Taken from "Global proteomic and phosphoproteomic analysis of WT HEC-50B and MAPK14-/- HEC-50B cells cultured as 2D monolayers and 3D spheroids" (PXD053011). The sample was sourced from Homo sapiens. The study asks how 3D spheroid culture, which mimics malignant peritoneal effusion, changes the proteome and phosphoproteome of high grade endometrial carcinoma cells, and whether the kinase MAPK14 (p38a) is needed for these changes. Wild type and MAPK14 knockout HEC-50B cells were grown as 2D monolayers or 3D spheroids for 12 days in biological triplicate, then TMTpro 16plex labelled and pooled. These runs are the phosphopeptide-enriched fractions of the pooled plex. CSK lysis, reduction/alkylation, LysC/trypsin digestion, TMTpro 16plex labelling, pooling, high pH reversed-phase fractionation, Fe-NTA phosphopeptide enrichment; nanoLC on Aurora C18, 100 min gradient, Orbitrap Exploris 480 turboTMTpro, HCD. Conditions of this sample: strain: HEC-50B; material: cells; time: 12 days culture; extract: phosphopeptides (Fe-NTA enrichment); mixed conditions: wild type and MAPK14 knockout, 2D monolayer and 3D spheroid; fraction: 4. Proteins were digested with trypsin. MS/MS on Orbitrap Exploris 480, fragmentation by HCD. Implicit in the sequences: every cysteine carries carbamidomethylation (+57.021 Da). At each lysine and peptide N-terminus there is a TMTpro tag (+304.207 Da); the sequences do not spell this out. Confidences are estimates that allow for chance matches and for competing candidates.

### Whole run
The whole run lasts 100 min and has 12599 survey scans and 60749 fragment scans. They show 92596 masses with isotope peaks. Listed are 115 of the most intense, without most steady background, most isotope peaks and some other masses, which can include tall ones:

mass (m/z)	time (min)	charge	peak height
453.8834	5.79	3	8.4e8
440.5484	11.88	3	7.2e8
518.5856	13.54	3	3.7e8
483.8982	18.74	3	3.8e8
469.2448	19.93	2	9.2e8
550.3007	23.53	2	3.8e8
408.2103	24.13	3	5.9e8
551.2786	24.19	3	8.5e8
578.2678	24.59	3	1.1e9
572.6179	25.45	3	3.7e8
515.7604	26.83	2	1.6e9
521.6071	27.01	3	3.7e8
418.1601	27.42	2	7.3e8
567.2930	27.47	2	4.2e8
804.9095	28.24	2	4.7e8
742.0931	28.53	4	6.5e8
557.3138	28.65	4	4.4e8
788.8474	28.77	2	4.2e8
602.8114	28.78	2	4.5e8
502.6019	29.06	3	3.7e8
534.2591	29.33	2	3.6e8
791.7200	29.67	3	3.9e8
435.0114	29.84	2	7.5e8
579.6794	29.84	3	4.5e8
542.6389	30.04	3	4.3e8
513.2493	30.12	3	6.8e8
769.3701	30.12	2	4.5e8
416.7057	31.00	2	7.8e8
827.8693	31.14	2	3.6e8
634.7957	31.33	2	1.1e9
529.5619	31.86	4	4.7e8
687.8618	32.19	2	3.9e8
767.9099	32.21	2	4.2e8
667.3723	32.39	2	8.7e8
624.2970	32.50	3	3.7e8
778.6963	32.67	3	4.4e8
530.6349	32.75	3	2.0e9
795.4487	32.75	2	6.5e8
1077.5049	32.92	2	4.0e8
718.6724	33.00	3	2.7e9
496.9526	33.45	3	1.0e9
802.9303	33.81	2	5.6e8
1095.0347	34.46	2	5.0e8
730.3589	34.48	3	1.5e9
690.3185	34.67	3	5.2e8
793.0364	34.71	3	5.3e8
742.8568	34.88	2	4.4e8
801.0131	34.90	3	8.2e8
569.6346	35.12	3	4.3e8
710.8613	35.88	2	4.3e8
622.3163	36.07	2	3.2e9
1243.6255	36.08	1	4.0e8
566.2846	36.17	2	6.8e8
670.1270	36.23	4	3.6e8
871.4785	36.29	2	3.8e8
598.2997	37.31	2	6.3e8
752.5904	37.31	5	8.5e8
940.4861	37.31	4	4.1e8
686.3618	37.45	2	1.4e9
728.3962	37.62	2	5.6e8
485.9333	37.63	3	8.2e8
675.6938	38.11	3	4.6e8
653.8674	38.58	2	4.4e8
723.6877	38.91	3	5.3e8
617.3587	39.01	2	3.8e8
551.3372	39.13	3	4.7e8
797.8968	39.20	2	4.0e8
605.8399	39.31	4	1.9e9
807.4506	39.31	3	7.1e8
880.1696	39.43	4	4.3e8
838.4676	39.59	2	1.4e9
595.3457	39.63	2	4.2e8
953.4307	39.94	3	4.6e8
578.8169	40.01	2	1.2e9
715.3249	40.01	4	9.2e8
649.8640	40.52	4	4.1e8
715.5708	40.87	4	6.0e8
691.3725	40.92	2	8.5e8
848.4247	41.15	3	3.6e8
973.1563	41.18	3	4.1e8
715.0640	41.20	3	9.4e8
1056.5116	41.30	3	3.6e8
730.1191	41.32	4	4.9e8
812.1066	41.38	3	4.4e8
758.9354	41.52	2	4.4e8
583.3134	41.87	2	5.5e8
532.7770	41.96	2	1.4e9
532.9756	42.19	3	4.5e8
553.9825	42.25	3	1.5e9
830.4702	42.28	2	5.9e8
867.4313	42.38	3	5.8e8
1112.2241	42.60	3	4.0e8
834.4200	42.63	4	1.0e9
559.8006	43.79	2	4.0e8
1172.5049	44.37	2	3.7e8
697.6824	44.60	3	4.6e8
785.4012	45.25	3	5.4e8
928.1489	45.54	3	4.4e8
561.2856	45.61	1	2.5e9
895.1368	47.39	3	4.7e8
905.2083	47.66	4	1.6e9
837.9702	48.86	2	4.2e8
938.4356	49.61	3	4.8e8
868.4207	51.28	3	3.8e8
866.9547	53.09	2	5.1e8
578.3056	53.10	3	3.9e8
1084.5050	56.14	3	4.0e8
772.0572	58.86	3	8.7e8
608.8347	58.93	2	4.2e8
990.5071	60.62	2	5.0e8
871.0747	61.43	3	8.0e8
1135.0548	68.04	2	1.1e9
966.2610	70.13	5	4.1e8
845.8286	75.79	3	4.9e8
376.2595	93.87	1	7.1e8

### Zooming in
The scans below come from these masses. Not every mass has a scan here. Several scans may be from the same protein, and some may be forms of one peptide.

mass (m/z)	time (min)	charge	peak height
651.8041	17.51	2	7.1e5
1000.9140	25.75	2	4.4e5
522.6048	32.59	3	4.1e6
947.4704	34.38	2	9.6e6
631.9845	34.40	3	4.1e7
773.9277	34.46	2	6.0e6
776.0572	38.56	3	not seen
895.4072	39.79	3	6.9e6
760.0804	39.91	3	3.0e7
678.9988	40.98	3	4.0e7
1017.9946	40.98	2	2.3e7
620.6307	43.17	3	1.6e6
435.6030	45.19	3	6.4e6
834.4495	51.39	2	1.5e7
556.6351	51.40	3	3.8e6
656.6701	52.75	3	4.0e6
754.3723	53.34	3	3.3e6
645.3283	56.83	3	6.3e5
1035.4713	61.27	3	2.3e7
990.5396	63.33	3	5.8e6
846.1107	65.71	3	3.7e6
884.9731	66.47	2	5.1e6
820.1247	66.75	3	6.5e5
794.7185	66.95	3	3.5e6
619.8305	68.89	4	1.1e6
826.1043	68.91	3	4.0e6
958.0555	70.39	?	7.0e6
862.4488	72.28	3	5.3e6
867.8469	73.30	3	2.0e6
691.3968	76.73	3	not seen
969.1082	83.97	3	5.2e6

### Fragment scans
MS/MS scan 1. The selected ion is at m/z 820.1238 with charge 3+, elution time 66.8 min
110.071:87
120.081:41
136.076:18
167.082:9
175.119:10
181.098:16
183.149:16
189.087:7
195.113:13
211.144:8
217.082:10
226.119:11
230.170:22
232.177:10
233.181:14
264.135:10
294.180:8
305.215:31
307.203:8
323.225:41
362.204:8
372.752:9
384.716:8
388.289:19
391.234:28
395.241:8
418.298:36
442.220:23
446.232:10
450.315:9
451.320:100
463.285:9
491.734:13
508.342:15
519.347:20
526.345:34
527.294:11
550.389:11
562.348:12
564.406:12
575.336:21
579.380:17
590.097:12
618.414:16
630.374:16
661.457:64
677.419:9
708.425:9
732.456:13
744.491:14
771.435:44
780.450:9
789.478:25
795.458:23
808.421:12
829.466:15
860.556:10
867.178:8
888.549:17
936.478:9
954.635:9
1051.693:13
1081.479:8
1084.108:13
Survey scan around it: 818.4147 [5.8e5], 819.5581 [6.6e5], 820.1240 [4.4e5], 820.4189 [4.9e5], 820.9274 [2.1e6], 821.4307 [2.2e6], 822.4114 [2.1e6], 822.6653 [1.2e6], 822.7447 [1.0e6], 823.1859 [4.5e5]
Annotated peaks: y1 +K 451.320, y2 +I 564.406, y3 +P 661.457, y7^2 575.336, b1 +L 418.298, b2 +T 519.347, b3 +V 618.414, b4 +N 732.456, b5 +G 789.478, b6 +V 888.549, y4-H3PO4 744.491, y4-H3PO4^2 372.752, y6-H3PO4 954.635, y7-H3PO4 1051.693, y7-H3PO4^2 526.345, a6 860.556, tag ion 305.215
First choice: LTVNGVCASTPPLT[Phospho]PIK picked at isotope +2 (99%)

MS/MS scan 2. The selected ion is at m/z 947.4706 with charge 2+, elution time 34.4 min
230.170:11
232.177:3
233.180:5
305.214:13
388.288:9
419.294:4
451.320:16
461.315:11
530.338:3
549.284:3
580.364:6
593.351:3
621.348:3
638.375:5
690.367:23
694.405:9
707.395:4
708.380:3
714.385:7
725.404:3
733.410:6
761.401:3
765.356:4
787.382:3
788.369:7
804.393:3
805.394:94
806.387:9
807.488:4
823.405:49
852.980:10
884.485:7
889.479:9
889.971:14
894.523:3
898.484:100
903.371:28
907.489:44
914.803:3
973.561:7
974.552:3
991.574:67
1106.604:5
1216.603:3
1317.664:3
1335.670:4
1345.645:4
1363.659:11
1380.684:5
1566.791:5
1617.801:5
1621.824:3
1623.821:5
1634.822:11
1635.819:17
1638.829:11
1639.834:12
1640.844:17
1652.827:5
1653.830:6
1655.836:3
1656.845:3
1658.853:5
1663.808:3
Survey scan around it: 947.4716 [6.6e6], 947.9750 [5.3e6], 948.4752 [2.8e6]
Annotated peaks: y1 +K 451.320, y2 +E 580.364, y3 +N 694.405, y4 +L 807.488, y5 +S 894.523, y6 +P 991.574, y7 +D 1106.604, b1 +R 461.315, b2 +C 621.348, b4 +S[Phospho]D 903.371, y6-H2O 973.561, y6-NH3 974.552, b3-H3PO4 690.367, b4-H3PO4 805.394, b8-H3PO4 1216.603, b9-H3PO4 1345.645, a2 593.351, p-H3PO4^2 898.484, tag ion 305.214
First choice: RCS[Phospho]DPSLNEK (99%)

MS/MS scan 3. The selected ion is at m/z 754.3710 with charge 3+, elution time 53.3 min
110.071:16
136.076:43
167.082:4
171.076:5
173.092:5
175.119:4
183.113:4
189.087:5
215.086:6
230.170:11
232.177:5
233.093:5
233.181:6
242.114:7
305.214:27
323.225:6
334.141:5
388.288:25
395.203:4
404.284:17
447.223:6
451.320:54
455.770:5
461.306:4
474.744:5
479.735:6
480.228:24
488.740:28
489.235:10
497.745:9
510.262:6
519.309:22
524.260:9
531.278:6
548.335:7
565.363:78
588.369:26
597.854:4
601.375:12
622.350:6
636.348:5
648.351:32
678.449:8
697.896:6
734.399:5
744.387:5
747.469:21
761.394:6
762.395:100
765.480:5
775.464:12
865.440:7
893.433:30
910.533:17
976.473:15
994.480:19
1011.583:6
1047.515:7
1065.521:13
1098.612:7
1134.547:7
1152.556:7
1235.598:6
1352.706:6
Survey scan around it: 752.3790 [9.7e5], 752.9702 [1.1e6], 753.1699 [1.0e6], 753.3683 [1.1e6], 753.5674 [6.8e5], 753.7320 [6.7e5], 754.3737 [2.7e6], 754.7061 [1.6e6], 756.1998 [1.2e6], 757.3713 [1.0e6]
Annotated peaks: y1 +K 451.320, y2 +N 565.363, y3 +L 678.449, b1 +V 404.284, b2 +D 519.309, b3 +E 648.351, b4 +N 762.395, b5 +M 893.433, b6 +T 994.480, b7 +A 1065.521, b8 +S 1152.556, y2-NH3 548.335, y4-H3PO4 747.469, y5-H3PO4 910.533, y5-H3PO4^2 455.770, y6-H3PO4 1011.583, y7-H3PO4 1098.612, b4-H2O 744.387, b6-H2O 976.473, b7-H2O 1047.515, b8-H2O 1134.547, b9-H2O 1235.598, a4 734.399, a5 865.440, internal-ST-H2O 171.076, internal-TA 173.092, internal-ST 189.087, immonium Y 136.076, tag ion 305.214
First choice: VDENMTASTYS[Phospho]LNK (95%)

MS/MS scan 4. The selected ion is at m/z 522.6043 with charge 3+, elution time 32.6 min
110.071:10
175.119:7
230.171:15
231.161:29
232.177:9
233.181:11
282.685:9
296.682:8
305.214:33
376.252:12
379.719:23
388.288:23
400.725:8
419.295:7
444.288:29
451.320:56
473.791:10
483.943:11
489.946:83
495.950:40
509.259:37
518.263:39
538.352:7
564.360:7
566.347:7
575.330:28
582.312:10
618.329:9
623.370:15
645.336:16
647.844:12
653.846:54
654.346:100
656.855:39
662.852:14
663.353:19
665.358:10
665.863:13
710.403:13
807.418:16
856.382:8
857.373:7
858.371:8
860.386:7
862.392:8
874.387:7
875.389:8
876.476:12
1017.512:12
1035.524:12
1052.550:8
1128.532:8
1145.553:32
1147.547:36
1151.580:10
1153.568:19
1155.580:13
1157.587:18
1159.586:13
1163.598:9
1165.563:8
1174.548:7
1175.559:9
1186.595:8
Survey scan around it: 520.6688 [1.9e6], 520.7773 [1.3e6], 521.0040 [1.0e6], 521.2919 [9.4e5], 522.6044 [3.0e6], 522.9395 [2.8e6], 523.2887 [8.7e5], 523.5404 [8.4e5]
Annotated peaks: y1 +K 451.320, y2 +D 566.347, y3 +G 623.370, y4 +S 710.403, b1^2 +R 231.161, b2^2 +M 296.682, y6-H3PO4 876.476, b2-NH3 575.330, b4-H3PO4^2 379.719, b7-H3PO4 1017.512, b7-H3PO4^2 509.259, a2 564.360, p-H3PO4^3 489.946, tag ion 305.214
First choice: RMPS[Phospho]SGDK (99%)

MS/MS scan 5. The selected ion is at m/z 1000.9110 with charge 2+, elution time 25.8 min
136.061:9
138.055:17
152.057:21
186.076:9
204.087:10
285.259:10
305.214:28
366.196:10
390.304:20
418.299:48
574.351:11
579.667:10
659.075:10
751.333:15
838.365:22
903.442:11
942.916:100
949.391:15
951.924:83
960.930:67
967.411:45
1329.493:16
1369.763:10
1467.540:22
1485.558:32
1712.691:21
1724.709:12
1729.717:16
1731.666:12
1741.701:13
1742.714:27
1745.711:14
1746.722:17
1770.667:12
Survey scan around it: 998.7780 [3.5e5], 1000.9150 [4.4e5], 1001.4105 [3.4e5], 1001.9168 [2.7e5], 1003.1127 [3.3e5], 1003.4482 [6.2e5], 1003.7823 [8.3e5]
Annotated peaks: y7 751.333, y8 +S 838.365, y9 +E 967.411, y12 +CSD 1329.493, b1 +I 418.299, y9-H2O 949.391, y14-H3PO4 1485.558, b3-H3PO4 574.351, a1 390.304, p-H3PO4^2 951.924, tag ion 305.214
First choice: ISS[Phospho]CSDESSNSNSSR (80%); alternatively IS[Phospho]SCSDESSNSNSSR (5%)
These differ only in where the modification sits.

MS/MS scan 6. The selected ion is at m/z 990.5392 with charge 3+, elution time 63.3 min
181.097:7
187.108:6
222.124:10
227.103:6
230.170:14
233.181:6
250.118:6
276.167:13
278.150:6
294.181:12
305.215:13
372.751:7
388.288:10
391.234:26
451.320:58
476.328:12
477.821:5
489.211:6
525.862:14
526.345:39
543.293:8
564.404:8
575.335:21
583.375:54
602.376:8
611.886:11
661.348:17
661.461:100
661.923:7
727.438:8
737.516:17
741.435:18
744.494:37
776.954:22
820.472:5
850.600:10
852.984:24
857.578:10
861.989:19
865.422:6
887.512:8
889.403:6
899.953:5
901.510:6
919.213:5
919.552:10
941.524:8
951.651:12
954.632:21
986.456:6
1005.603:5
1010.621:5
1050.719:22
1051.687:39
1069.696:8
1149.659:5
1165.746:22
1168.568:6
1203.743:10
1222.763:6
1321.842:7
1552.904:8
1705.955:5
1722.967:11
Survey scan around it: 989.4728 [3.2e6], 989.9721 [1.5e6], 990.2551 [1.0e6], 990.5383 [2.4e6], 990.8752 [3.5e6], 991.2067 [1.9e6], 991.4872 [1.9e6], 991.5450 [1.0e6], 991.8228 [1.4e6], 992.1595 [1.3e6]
Annotated peaks: y1 +K 451.320, y2 +I 564.404, y3 +P 661.461, y7 1069.696, b1 +K 737.516, b2 +L 850.600, b3 +T 951.651, b3^2 476.328, b4 +V 1050.719, b4^2 525.862, b5 +N[Deamidated] 1165.746, b5^2 583.375, b6 +G 1222.763, b6^2 611.886, b7 +V 1321.842, b8^2 +C 741.435, b9 +A 1552.904, b9^2 776.954, y4-H2O 744.494, y4-H2O^2 372.751, y5-H2O 857.578, y6-H2O 954.632, y6-H2O^2 477.821, y7-H2O 1051.687, y7-H2O^2 526.345, y12-H2O^2 865.422, internal-T[Phospho]PPL 489.211, tag ion 305.215
First choice: KLTVN[Deamidated]GVCAS[Phospho]T[Phospho]PPLTPIK (75%)

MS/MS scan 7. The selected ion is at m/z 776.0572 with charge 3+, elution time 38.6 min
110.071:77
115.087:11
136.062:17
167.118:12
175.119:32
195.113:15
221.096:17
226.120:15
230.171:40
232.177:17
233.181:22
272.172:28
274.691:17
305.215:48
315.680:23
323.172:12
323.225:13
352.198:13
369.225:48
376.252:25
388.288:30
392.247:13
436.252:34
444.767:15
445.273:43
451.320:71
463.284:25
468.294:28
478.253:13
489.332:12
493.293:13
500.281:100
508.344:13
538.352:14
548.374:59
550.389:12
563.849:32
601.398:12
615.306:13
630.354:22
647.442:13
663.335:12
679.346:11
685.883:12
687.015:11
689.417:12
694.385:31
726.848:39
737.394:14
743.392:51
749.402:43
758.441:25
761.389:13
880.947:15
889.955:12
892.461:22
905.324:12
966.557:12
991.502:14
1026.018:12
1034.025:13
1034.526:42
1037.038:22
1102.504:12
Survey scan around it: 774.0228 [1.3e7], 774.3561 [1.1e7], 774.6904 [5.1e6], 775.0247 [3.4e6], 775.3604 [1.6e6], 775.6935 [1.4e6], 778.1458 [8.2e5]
Annotated peaks: y1 +R 175.119, y2 +P 272.172, y3 +P 369.225, y4 +V 468.294, y6 +PE 694.385, y7^2 +K 563.849, y9^2 +ED 685.883, y10^2 +D 743.392, y13^2 +PNS 892.461, b1 +A 376.252, y3-NH3 352.198, b2-H3PO4 445.273, b8-H3PO4 1102.504, b11-H3PO4^2 880.947, tag ion 305.215
First choice: AS[Phospho]PNSDEDKPEVPPR (75%); alternatively ASPNS[Phospho]DEDKPEVPPR (25%)
These differ only in where the modification sits.

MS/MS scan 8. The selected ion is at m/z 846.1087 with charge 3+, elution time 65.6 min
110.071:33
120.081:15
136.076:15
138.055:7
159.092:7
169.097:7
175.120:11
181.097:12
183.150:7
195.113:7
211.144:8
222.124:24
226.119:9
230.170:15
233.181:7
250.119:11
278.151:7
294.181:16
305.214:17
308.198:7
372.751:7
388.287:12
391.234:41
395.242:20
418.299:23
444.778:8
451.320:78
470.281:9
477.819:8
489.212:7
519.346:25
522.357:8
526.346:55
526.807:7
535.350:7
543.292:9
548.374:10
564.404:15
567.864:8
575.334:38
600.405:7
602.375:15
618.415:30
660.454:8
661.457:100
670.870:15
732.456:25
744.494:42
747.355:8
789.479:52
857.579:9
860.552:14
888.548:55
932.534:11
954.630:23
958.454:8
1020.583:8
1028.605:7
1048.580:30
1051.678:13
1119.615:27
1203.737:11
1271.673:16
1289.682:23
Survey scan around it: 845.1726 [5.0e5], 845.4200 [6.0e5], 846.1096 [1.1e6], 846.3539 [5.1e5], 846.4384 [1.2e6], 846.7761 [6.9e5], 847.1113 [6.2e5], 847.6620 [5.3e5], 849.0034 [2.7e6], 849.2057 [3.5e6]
Annotated peaks: y1 +K 451.320, y2 +I 564.404, y3 +P 661.457, y6^2 +PLT[Phospho] 526.807, y7^2 +P 575.334, b1 +L 418.299, b2 +T 519.346, b3 +V 618.415, b4 +N 732.456, b5 +G 789.479, b6 +V 888.548, b7 +C 1048.580, b8 +A 1119.615, y4-H3PO4 744.494, y4-H3PO4^2 372.751, y5-H3PO4 857.579, y6-H3PO4 954.630, y6-H3PO4^2 477.819, y7-H3PO4 1051.678, y7-H3PO4^2 526.346, b3-H2O 600.405, b10-H3PO4 1289.682, a6 860.552, a7 1020.583, internal-PL-CO 183.150, internal-PP 195.113, internal-PL 211.144, internal-PPL 308.198, internal-T[Phospho]PPL 489.212, tag ion 305.214
First choice: LTVNGVCAST[Phospho]PPLT[Phospho]PIK (55%); alternatively LTVNGVCAS[Phospho]TPPLT[Phospho]PIK (45%)
These differ only in where the modification sits.

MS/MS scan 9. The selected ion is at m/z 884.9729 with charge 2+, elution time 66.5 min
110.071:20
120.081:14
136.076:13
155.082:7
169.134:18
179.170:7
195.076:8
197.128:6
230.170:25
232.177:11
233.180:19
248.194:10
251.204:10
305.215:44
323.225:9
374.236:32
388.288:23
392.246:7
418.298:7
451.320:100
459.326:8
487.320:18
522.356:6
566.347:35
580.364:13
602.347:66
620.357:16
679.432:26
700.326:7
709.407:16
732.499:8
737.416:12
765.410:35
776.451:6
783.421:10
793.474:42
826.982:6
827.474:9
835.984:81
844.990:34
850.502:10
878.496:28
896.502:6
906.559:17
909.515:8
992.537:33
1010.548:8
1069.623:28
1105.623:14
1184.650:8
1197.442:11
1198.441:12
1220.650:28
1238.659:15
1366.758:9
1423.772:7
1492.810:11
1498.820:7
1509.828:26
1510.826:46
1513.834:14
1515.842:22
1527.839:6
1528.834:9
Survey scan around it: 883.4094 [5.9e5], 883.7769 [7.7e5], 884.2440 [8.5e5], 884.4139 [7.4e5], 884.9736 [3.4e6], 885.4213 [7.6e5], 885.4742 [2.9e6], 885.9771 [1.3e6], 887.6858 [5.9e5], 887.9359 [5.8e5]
Annotated peaks: y1 +K 451.320, y2 +D 566.347, y3 +L 679.432, y4 +N 793.474, y5 +L 906.559, y6 +Y 1069.623, y7 +D 1184.650, b3 +S[Phospho]LD 700.326, y4-NH3 776.451, b2-H3PO4 487.320, b3-H3PO4 602.347, b4-H3PO4 765.410, b5-H3PO4 878.496, b6-H3PO4 992.537, b7-H3PO4 1105.623, b8-H3PO4 1220.650, p-H3PO4^2 835.984, immonium Y 136.076, tag ion 305.215
First choice: S[Phospho]LDYLNLDK (99%)

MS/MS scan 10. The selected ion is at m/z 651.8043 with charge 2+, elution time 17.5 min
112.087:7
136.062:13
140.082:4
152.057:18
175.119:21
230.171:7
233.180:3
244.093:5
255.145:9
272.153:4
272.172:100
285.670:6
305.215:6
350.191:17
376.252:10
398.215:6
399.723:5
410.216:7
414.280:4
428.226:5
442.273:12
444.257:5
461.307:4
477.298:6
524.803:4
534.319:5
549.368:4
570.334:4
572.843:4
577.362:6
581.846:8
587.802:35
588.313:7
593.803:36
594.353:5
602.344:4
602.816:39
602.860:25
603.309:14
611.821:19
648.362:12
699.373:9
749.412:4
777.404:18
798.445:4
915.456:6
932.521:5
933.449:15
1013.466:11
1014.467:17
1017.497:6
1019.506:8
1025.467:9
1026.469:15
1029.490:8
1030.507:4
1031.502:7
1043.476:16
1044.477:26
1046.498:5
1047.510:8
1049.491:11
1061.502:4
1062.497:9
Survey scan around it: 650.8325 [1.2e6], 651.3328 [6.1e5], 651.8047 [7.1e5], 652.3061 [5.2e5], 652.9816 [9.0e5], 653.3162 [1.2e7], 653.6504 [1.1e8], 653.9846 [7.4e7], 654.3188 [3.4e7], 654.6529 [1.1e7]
Annotated peaks: y1 +R 175.119, y2 +P 272.172, b1 +A 376.252, b2 +T 477.298, b3 +G 534.319, b4 +N 648.362, b5 +E 777.404, y2-NH3 255.145, y4-H3PO4 428.226, b7-H3PO4 933.449, b8-H3PO4 1030.507, a5 749.412, p-H3PO4^2 602.816, immonium R-NH3 112.087, tag ion 305.215
First choice: ATGNESS[Phospho]PR (95%)

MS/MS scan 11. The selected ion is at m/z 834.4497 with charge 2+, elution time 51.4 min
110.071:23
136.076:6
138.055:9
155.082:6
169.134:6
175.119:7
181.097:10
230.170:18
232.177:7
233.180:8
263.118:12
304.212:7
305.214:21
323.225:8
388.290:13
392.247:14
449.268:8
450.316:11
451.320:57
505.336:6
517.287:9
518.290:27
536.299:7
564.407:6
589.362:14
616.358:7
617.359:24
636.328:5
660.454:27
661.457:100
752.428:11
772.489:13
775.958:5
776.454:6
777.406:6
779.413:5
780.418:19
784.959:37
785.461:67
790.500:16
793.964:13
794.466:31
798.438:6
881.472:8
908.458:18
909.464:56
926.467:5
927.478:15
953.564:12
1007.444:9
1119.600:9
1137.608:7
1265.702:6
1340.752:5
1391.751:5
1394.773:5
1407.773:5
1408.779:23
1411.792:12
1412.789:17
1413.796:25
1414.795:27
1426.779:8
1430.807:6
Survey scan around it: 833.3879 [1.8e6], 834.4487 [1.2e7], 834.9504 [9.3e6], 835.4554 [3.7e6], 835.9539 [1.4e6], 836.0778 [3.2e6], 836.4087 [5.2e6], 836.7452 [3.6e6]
Annotated peaks: y1 +K 451.320, y2 +L 564.407, y3 +P 661.457, y4 +E 790.500, y5 +Y 953.564, b1 +S 392.247, b2 +G 449.268, b6 1007.444, y4-H2O 772.489, b3-H3PO4 518.290, b4-H3PO4 617.359, b5-H3PO4 780.418, b6-H3PO4 909.464, b8-H3PO4 1119.600, p-H3PO4^2 785.461, immonium Y 136.076, tag ion 305.214
First choice: SGS[Phospho]VYEPLK (99%)

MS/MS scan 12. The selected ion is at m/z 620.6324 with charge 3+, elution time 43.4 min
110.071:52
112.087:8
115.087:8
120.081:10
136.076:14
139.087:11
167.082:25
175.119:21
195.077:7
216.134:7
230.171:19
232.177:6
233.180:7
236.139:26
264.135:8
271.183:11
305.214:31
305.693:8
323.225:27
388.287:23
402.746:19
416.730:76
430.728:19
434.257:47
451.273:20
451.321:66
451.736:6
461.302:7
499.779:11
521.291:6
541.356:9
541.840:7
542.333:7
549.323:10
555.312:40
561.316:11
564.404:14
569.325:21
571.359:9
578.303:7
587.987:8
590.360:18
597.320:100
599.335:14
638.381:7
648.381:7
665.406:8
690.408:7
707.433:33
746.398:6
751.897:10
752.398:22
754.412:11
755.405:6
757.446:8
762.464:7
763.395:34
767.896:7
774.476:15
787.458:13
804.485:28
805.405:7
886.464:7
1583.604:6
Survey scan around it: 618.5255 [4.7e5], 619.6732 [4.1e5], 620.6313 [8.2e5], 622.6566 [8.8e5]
Annotated peaks: y1 +R 175.119, y4 +PLR 541.356, y4^2 271.183, y6 +PS[Phospho] 805.405, y7^2 +P 451.736, b1 +E 434.257, b2 +Y 597.320, y5-H3PO4^2 305.693, y6-H3PO4 707.433, y7-H3PO4 804.485, y7-H3PO4^2 402.746, y8-H3PO4^2 451.273, b4-H3PO4 763.395, a2 569.325, immonium R-NH3 112.087, immonium Y 136.076, tag ion 305.214
First choice: EYPS[Phospho]PPPS[Phospho]PLRR (95%)

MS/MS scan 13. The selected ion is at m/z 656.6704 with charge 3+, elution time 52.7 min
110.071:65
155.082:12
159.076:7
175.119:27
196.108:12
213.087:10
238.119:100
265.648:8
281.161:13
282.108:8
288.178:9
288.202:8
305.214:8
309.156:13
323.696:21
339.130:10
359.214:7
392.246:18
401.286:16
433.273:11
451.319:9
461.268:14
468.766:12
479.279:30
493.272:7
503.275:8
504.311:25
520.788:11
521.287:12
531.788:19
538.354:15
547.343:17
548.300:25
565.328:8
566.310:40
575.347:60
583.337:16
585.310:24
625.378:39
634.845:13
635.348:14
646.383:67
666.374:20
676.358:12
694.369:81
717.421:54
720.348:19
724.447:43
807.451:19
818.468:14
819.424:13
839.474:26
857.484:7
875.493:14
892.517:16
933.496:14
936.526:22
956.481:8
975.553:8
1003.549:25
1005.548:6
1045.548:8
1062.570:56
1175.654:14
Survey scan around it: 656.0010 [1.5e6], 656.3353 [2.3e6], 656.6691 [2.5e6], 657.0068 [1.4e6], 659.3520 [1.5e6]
Annotated peaks: y1 +R 175.119, y2 +I 288.202, y3 +L 401.286, y5 +SH 625.378, y6 +V 724.447, y7 +D 839.474, y8 +P 936.526, y8^2 468.766, b1 +S 392.246, b2 +S 479.279, b3 +S 566.310, b4 +Q 694.369, b5 +L 807.451, y9-H3PO4 1005.548, y9-H3PO4^2 503.275, y10-H3PO4 1062.570, y10-H3PO4^2 531.788, y11-H3PO4 1175.654, b2-H2O 461.268, b3-H2O 548.300, b4-H2O 676.358, b7-H3PO4 933.496, a4 666.374, internal-PD 213.087, immonium H 110.071, tag ion 305.214
First choice: SSSQLGS[Phospho]PDVSHLIR picked at isotope +1 (99%)

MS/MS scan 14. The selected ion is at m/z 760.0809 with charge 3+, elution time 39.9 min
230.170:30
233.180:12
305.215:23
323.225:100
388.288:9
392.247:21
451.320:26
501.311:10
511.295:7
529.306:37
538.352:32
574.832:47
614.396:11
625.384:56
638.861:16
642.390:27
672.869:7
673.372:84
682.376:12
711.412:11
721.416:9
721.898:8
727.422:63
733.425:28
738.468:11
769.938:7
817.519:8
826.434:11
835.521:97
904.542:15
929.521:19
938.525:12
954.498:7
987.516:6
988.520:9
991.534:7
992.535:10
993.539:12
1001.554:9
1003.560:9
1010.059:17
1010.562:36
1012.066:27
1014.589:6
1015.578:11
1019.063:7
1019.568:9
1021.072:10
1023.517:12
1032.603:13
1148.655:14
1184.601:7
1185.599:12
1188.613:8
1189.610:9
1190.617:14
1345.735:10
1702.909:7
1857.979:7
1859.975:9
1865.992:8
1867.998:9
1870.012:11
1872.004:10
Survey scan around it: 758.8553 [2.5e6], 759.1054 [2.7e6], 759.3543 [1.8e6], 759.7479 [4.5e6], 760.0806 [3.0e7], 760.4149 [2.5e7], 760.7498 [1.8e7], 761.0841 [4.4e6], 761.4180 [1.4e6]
Annotated peaks: -
First choice: none found

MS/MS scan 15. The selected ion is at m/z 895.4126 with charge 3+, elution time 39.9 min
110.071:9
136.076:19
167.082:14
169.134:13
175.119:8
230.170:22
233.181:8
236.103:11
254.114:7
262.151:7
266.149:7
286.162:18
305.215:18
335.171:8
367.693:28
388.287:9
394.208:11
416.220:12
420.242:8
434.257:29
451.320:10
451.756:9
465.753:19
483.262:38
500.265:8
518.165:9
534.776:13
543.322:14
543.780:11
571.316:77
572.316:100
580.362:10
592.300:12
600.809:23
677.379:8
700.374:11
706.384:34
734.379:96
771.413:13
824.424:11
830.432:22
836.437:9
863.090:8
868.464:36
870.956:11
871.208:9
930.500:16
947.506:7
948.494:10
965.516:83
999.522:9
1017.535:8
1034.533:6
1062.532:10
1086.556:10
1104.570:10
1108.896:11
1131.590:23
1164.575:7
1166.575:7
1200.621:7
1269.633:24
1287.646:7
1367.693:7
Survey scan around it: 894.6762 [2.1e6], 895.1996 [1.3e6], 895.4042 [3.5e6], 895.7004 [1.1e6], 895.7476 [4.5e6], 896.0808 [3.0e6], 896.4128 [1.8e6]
Annotated peaks: y1 +R 175.119, y2 +S 262.151, y6 572.316, y7 +Q 700.374, y8 +A 771.413, y9 +P 868.464, y10 +P 965.516, y10^2 483.262, b1 +E 434.257, b2 +H 571.316, b2^2 286.162, b3 +Y 734.379, b3^2 367.693, b4^2 +P 416.220, b5 +V 930.500, b5^2 465.753, b6 +S 1017.535, y10-H2O 947.506, y10-NH3 948.494, y11-H3PO4 1034.533, y12-H3PO4 1131.590, b6-H2O 999.522, b6-H2O^2 500.265, b7-H3PO4 1086.556, b7-H3PO4^2 543.780, a2 543.322, a3 706.384, internal-PPA 266.149, internal-PPAQ 394.208, immonium H 110.071, immonium Y 136.076, tag ion 305.215
First choice: EHYPVSS[Phospho]PSSPS[Phospho]PPAQPGGVSR (50%); alternatively EHYPVSSPSS[Phospho]PS[Phospho]PPAQPGGVSR (20%); alternatively EHYPVS[Phospho]SPSSPS[Phospho]PPAQPGGVSR (5%)
These differ only in where the modification sits.

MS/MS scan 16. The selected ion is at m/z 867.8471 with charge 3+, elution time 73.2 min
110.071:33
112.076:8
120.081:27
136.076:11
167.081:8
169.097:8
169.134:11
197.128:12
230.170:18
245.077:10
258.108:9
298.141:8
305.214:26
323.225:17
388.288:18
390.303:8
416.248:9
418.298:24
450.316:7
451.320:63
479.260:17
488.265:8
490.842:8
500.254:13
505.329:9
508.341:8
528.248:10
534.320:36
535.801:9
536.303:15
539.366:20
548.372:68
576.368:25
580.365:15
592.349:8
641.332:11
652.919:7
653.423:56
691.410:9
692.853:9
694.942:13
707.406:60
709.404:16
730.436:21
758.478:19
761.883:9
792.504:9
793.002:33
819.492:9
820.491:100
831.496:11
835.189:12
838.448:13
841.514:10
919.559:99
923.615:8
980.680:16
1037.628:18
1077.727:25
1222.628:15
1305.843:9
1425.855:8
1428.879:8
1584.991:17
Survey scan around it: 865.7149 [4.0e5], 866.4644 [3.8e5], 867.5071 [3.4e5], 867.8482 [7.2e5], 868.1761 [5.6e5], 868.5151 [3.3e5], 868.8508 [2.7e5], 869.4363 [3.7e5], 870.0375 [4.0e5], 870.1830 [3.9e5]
Annotated peaks: y1 +K 451.320, y2 +P 548.372, y3 +K 980.680, y3^2 490.842, y6 +PEV 1305.843, y6^2 653.423, b1 +L 418.298, b2 +S 505.329, b3 +A 576.368, b4 +M 707.406, b5 +L 820.491, b6 +V 919.559, y7-H3PO4^2 694.942, y9-H3PO4 1584.991, y9-H3PO4^2 793.002, a1 390.303, p-H3PO4^3 835.189, internal-VP-CO 169.134, internal-VP 197.128, internal-PEVK 758.478, tag ion 305.214
First choice: LSAMLVPVT[Phospho]PEVKPK (99%)

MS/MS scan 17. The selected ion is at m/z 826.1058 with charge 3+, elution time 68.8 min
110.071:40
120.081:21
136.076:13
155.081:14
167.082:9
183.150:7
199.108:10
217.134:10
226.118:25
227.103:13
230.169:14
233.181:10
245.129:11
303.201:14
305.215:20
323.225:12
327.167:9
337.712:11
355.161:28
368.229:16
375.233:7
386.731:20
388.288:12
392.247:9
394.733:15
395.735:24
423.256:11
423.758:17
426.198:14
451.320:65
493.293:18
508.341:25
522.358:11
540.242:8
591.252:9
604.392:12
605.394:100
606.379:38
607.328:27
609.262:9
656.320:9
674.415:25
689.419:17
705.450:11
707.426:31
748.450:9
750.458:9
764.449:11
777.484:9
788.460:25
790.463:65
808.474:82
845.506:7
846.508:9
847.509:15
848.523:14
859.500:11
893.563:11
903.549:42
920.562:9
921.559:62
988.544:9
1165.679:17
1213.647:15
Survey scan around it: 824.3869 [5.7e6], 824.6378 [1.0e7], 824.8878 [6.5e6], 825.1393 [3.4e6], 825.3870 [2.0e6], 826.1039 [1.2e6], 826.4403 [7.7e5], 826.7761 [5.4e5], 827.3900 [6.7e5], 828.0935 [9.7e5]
Annotated peaks: y1 +K 451.320, y2 +G 508.341, y3 +P 605.394, y3^2 303.201, y10^2 656.320, b1 +S 392.247, b2 +T 493.293, b3 +L 606.379, b4 +T 707.426, b5 +T 808.474, b6 +L 921.559, b8 +PF 1165.679, y4-H3PO4 674.415, y4-H3PO4^2 337.712, y5-H3PO4 788.460, y5-H3PO4^2 394.733, y6-H3PO4 859.500, y7-H3PO4 988.544, y10-H3PO4 1213.647, y10-H3PO4^2 607.328, b4-H2O 689.419, b5-H2O 790.463, b6-H2O 903.549, a6 893.563, internal-PG 155.081, internal-PF-CO 217.134, internal-PGA 226.118, internal-PF 245.129, internal-PGAE 355.161, internal-PGAEA 426.198, internal-PGAEAN 540.242, immonium F 120.081, tag ion 305.215
First choice: STLTTLPFPGAEANS[Phospho]PGK (99%)

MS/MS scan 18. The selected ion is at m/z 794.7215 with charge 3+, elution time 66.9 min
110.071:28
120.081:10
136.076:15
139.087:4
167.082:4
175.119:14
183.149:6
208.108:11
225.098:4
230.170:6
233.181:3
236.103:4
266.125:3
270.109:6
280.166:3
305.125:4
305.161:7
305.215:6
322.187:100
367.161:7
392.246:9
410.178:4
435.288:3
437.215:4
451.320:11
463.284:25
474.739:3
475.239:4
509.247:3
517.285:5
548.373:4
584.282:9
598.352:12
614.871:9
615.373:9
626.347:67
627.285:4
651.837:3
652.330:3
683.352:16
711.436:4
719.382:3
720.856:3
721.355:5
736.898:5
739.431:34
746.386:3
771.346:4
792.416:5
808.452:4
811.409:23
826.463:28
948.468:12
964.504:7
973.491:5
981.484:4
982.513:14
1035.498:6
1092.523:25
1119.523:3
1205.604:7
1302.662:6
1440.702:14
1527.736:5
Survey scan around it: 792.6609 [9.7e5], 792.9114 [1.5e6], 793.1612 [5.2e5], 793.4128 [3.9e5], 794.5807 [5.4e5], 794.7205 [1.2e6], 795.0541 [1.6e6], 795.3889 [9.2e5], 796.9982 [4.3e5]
Annotated peaks: y1 +R 175.119, y2 +F 322.187, y3 +D 437.215, y4 +F 584.282, y5 +V 683.352, y6 +Q 811.409, y7 +H 948.468, y7^2 474.739, y8 +S 1035.498, y9 +G 1092.523, y10 +L 1205.604, y11 +P 1302.662, y11^2 651.837, b1 +S 392.246, b2 +A 463.284, b3 +Y 626.347, b4 +I 739.431, b5 +S 826.463, y2-NH3 305.161, y8-H2O^2 509.247, b5-H2O 808.452, b7-H3PO4 982.513, a2 435.288, a3 598.352, a4 711.436, internal-SH 225.098, internal-HQ 266.125, internal-GSHQ 410.178, immonium H 110.071, immonium F 120.081, immonium Y 136.076, tag ion 305.215, y7^2 M+1 475.239
First choice: SAYISSS[Phospho]PLGSHQVFDFR (90%); alternatively SAYISS[Phospho]SPLGSHQVFDFR (10%)
These differ only in where the modification sits.

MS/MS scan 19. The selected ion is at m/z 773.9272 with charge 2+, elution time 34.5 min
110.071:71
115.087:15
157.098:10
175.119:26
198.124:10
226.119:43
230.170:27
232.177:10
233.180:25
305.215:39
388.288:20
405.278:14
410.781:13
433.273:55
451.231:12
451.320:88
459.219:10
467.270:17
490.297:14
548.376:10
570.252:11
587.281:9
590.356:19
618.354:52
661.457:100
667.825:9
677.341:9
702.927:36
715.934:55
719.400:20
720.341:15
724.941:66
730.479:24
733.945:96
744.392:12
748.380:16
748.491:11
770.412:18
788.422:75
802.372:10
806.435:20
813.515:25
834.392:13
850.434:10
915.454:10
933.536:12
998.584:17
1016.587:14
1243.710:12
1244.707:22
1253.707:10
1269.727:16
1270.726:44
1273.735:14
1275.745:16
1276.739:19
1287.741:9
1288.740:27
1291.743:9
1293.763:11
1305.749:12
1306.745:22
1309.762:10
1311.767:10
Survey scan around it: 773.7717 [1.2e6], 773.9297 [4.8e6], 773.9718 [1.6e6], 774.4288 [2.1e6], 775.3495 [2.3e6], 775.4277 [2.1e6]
Annotated peaks: y1 +K 451.320, y3 +PI 661.457, b1 +Q 433.273, b2 +G 490.297, b3 +Q 618.354, b4 +T 719.400, y4-H3PO4 730.479, b5-H3PO4 788.422, a1 405.278, a3 590.356, p-H3PO4^2 724.941, tag ion 305.215
First choice: QGQTS[Phospho]PIK (98%)

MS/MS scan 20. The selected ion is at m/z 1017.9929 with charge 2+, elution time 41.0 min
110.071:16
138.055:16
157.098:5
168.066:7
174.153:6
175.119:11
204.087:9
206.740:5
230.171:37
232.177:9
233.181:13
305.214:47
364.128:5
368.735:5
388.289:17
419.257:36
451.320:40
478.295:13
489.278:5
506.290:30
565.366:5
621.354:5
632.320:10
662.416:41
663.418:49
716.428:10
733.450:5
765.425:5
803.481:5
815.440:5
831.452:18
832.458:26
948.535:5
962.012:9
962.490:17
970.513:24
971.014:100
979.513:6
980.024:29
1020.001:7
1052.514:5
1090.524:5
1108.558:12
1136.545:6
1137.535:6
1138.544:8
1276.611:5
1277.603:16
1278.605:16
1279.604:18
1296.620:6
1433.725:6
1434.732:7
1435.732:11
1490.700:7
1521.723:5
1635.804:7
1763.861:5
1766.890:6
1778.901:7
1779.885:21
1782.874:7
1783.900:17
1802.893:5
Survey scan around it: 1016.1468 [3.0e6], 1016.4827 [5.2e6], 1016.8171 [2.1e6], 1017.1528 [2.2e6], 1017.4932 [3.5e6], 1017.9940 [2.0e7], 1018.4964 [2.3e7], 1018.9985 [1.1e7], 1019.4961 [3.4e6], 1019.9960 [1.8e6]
Annotated peaks: y1 +K 451.320, y2 +N 565.366, y3 +P 662.416, b1 +N 419.257, b2 +S 506.290, b4 +PL 716.428, b5 +D 831.452, a2 478.295, tag ion 305.214
First choice: NSPLDCGSAS[Phospho]PNK (85%); alternatively NSPLDCGS[Phospho]ASPNK (15%)
These differ only in where the modification sits.

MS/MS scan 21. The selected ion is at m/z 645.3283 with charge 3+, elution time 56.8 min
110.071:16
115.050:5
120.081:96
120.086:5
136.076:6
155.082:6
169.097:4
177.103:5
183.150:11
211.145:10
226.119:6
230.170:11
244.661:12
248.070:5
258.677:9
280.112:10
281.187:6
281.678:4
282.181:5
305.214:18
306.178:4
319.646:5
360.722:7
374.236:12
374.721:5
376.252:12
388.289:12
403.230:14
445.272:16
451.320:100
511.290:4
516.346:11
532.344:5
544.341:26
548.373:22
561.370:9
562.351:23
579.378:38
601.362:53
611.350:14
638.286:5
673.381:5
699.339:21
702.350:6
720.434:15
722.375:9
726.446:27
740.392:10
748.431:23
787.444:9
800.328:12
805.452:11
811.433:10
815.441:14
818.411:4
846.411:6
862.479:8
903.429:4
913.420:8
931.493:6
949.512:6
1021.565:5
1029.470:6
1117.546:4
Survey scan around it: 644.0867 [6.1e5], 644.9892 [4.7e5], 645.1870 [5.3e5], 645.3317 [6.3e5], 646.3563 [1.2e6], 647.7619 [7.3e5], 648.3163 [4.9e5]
Annotated peaks: y1 +K 451.320, y2 +Q 579.378, y3 +F 726.446, b1 +A 376.252, b4 +S[Phospho]VG 699.339, b5 +F 846.411, b6 +G 903.429, y2-H2O 561.370, y2-NH3 562.351, y2-NH3^2 281.678, b2-H3PO4 445.272, b3-H3PO4 544.341, b4-H3PO4 601.362, b5-H3PO4 748.431, b6-H3PO4 805.452, b7-H3PO4 862.479, b8-H3PO4 949.512, b8-H2O 1029.470, a5 818.411, internal-GG 115.050, internal-SC 248.070, immonium F 120.081, tag ion 305.214, y2-NH3^2 M+1 282.181
First choice: AS[Phospho]VGFGGSCFQK picked at isotope +1 (90%)
Looks chimeric with: S[Phospho]PCALPLAECK (3+), giving y2 611.350, y3 740.392, b4 800.328, y4 811.433, b5 913.420, y6 1021.565

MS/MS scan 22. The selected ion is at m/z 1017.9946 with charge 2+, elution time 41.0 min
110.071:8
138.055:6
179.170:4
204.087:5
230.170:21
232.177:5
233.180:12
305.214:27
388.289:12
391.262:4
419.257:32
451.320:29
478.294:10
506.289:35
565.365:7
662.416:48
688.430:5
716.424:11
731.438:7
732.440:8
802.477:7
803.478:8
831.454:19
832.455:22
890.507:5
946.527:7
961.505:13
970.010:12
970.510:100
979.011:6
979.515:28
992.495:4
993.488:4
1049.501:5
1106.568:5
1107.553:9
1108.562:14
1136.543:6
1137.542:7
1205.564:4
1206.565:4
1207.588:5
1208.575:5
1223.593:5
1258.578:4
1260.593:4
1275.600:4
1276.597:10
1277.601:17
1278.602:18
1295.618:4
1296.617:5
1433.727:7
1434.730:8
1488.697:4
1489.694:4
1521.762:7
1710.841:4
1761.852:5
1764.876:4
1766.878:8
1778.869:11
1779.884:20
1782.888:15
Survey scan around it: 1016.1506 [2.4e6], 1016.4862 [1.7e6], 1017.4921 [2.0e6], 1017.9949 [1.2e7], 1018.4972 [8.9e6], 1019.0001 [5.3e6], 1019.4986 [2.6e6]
Same precursor as scan 20 and at about the same time. The peaks in common include scan 20's b1, b2, b4, b5, y1, y2 and y3.
Annotated peaks: y1 +K 451.320, y2 +N 565.365, y3 +P 662.416, b1 +N 419.257, b2 +S 506.289, b4 +PL 716.424, b5 +D 831.454, b9 1206.565, y4-H3PO4 731.438, y5-H3PO4 802.477, y7-H3PO4 946.527, y8-H3PO4 1106.568, b10-H3PO4 1275.600, a1 391.262, a2 478.294, a4 688.430, tag ion 305.214, y5-H3PO4 M+1 803.478
First choice: NSPLDCGSAS[Phospho]PNK (99%)

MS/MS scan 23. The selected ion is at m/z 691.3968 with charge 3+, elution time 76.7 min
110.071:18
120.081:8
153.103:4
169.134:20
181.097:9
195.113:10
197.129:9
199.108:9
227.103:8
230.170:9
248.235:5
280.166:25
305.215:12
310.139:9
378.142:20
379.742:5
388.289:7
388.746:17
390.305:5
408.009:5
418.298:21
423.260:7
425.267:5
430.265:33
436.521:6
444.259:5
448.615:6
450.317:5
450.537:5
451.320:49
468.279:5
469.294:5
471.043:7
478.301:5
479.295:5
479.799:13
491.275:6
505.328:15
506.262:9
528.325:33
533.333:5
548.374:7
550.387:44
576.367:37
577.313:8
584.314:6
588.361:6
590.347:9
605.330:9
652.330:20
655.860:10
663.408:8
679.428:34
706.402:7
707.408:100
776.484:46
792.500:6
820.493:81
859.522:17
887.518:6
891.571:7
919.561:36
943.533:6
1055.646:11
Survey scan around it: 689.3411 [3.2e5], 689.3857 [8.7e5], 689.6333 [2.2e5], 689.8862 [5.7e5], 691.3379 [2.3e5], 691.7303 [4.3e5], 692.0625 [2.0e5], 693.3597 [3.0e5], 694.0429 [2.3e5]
Relative to scan 16, this peptide measures about 529.35 Da lighter. Recurring here: scan 16's b1, b2, b3, b4, b5, b6 and y1. Moved by the same mass, divided by the ion's charge: scan 16's y6 to 776.484 (y4 here), y6^2 to 388.746 (y4^2 here).
Annotated peaks: y1 +K 451.320, y2 +V 550.387, y3 +E 679.428, y4 +P 776.484, y4^2 388.746, y7^2 +PVT[Phospho] 577.313, b1 +L 418.298, b2 +S 505.328, b3 +A 576.367, b4 +M 707.408, b5 +L 820.493, b6 +V 919.561, y4-H2O^2 379.742, y5-H3PO4 859.522, y5-H3PO4^2 430.265, y6-H3PO4^2 479.799, y7-H3PO4 1055.646, y7-H3PO4^2 528.325, a1 390.305, a3 548.374, a5 792.500, a6 891.571, internal-VP-CO 169.134, internal-VP 197.129, internal-PE-CO 199.108, internal-PE 227.103, internal-PVT[Phospho] 378.142, tag ion 305.215
First choice: LSAMLVPVT[Phospho]PEVK (99%)

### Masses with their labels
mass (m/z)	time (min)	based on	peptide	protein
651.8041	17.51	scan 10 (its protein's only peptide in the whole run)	ATGNESS[Phospho]PR	BDP1 (rests on one peptide)
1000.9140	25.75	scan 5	ISS[Phospho]CSDESSNSNSSR (site uncertain)	ANKRD17
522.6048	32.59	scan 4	RMPS[Phospho]SGDK	MACIR
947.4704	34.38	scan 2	RCS[Phospho]DPSLNEK	MTMR3
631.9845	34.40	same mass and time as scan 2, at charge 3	RCS[Phospho]DPSLNEK	MTMR3
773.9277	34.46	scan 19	QGQTS[Phospho]PIK	TANC2
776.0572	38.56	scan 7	AS[Phospho]PNSDEDKPEVPPR (site uncertain)	ERRFI1
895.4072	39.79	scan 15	EHYPVSS[Phospho]PSSPS[Phospho]PPAQPGGVSR (uncertain)	ANKRD17, if the peptide is right
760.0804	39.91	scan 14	no label	-
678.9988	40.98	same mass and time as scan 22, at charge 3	NSPLDCGSAS[Phospho]PNK	ANKRD17
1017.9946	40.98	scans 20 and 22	NSPLDCGSAS[Phospho]PNK	ANKRD17
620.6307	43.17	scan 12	EYPS[Phospho]PPPS[Phospho]PLRR	TANC2
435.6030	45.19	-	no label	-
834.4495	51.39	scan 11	SGS[Phospho]VYEPLK	PHKB (or a close relative)
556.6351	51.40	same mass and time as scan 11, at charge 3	SGS[Phospho]VYEPLK	PHKB (or a close relative)
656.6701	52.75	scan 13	SSSQLGS[Phospho]PDVSHLIR picked at isotope +1	TANC2
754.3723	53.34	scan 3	VDENMTASTYS[Phospho]LNK	TANC2
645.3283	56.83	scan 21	AS[Phospho]VGFGGSCFQK picked at isotope +1	UGDH
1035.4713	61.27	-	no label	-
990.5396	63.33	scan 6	KLTVN[Deamidated]GVCAS[Phospho]T[Phospho]PPLTPIK (uncertain)	ERRFI1, if the peptide is right
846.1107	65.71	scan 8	LTVNGVCAST[Phospho]PPLT[Phospho]PIK (site uncertain)	ERRFI1
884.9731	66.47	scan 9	S[Phospho]LDYLNLDK	MACIR
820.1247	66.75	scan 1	LTVNGVCASTPPLT[Phospho]PIK picked at isotope +2	ERRFI1
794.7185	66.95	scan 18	SAYISSS[Phospho]PLGSHQVFDFR (site uncertain)	TANC2
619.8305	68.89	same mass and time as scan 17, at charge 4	STLTTLPFPGAEANS[Phospho]PGK	MACIR
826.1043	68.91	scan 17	STLTTLPFPGAEANS[Phospho]PGK	MACIR
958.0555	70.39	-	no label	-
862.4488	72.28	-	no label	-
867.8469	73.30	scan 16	LSAMLVPVT[Phospho]PEVKPK	HMGN5
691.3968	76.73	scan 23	LSAMLVPVT[Phospho]PEVK	HMGN5
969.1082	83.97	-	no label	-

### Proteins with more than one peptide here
- Scans 1, 7 and 8: 2 peptides of ERBB receptor feedback inhibitor 1 (ERRFI1, Q9UJM3). These scans cover residues 118-134 and 272-286 of its 462 residues. Scan 6 may belong here too.
- Scans 3, 12, 13, 18 and 19: 5 peptides of Protein TANC2 (TANC2, Q9HCD6). These scans cover residues 228-241, 1452-1469, 1527-1538, 1738-1752 and 1973-1980 of its 1990 residues.
- Scans 4, 9 and 17: 3 peptides of Macrophage immunometabolism regulator (MACIR, Q96GV9). These scans cover residues 11-28, 129-136 and 167-175 of its 206 residues.
- Scans 5, 20 and 22: 2 peptides of Ankyrin repeat domain-containing protein 17 (ANKRD17, O75179). These scans cover residues 1619-1633 and 2058-2070 of its 2603 residues. Scan 15 may belong here too.
- Scans 16 and 23: 2 peptides of High mobility group nucleosome-binding domain-containing protein 5 (HMGN5, P82970). These scans cover residues 23-37 of its 282 residues.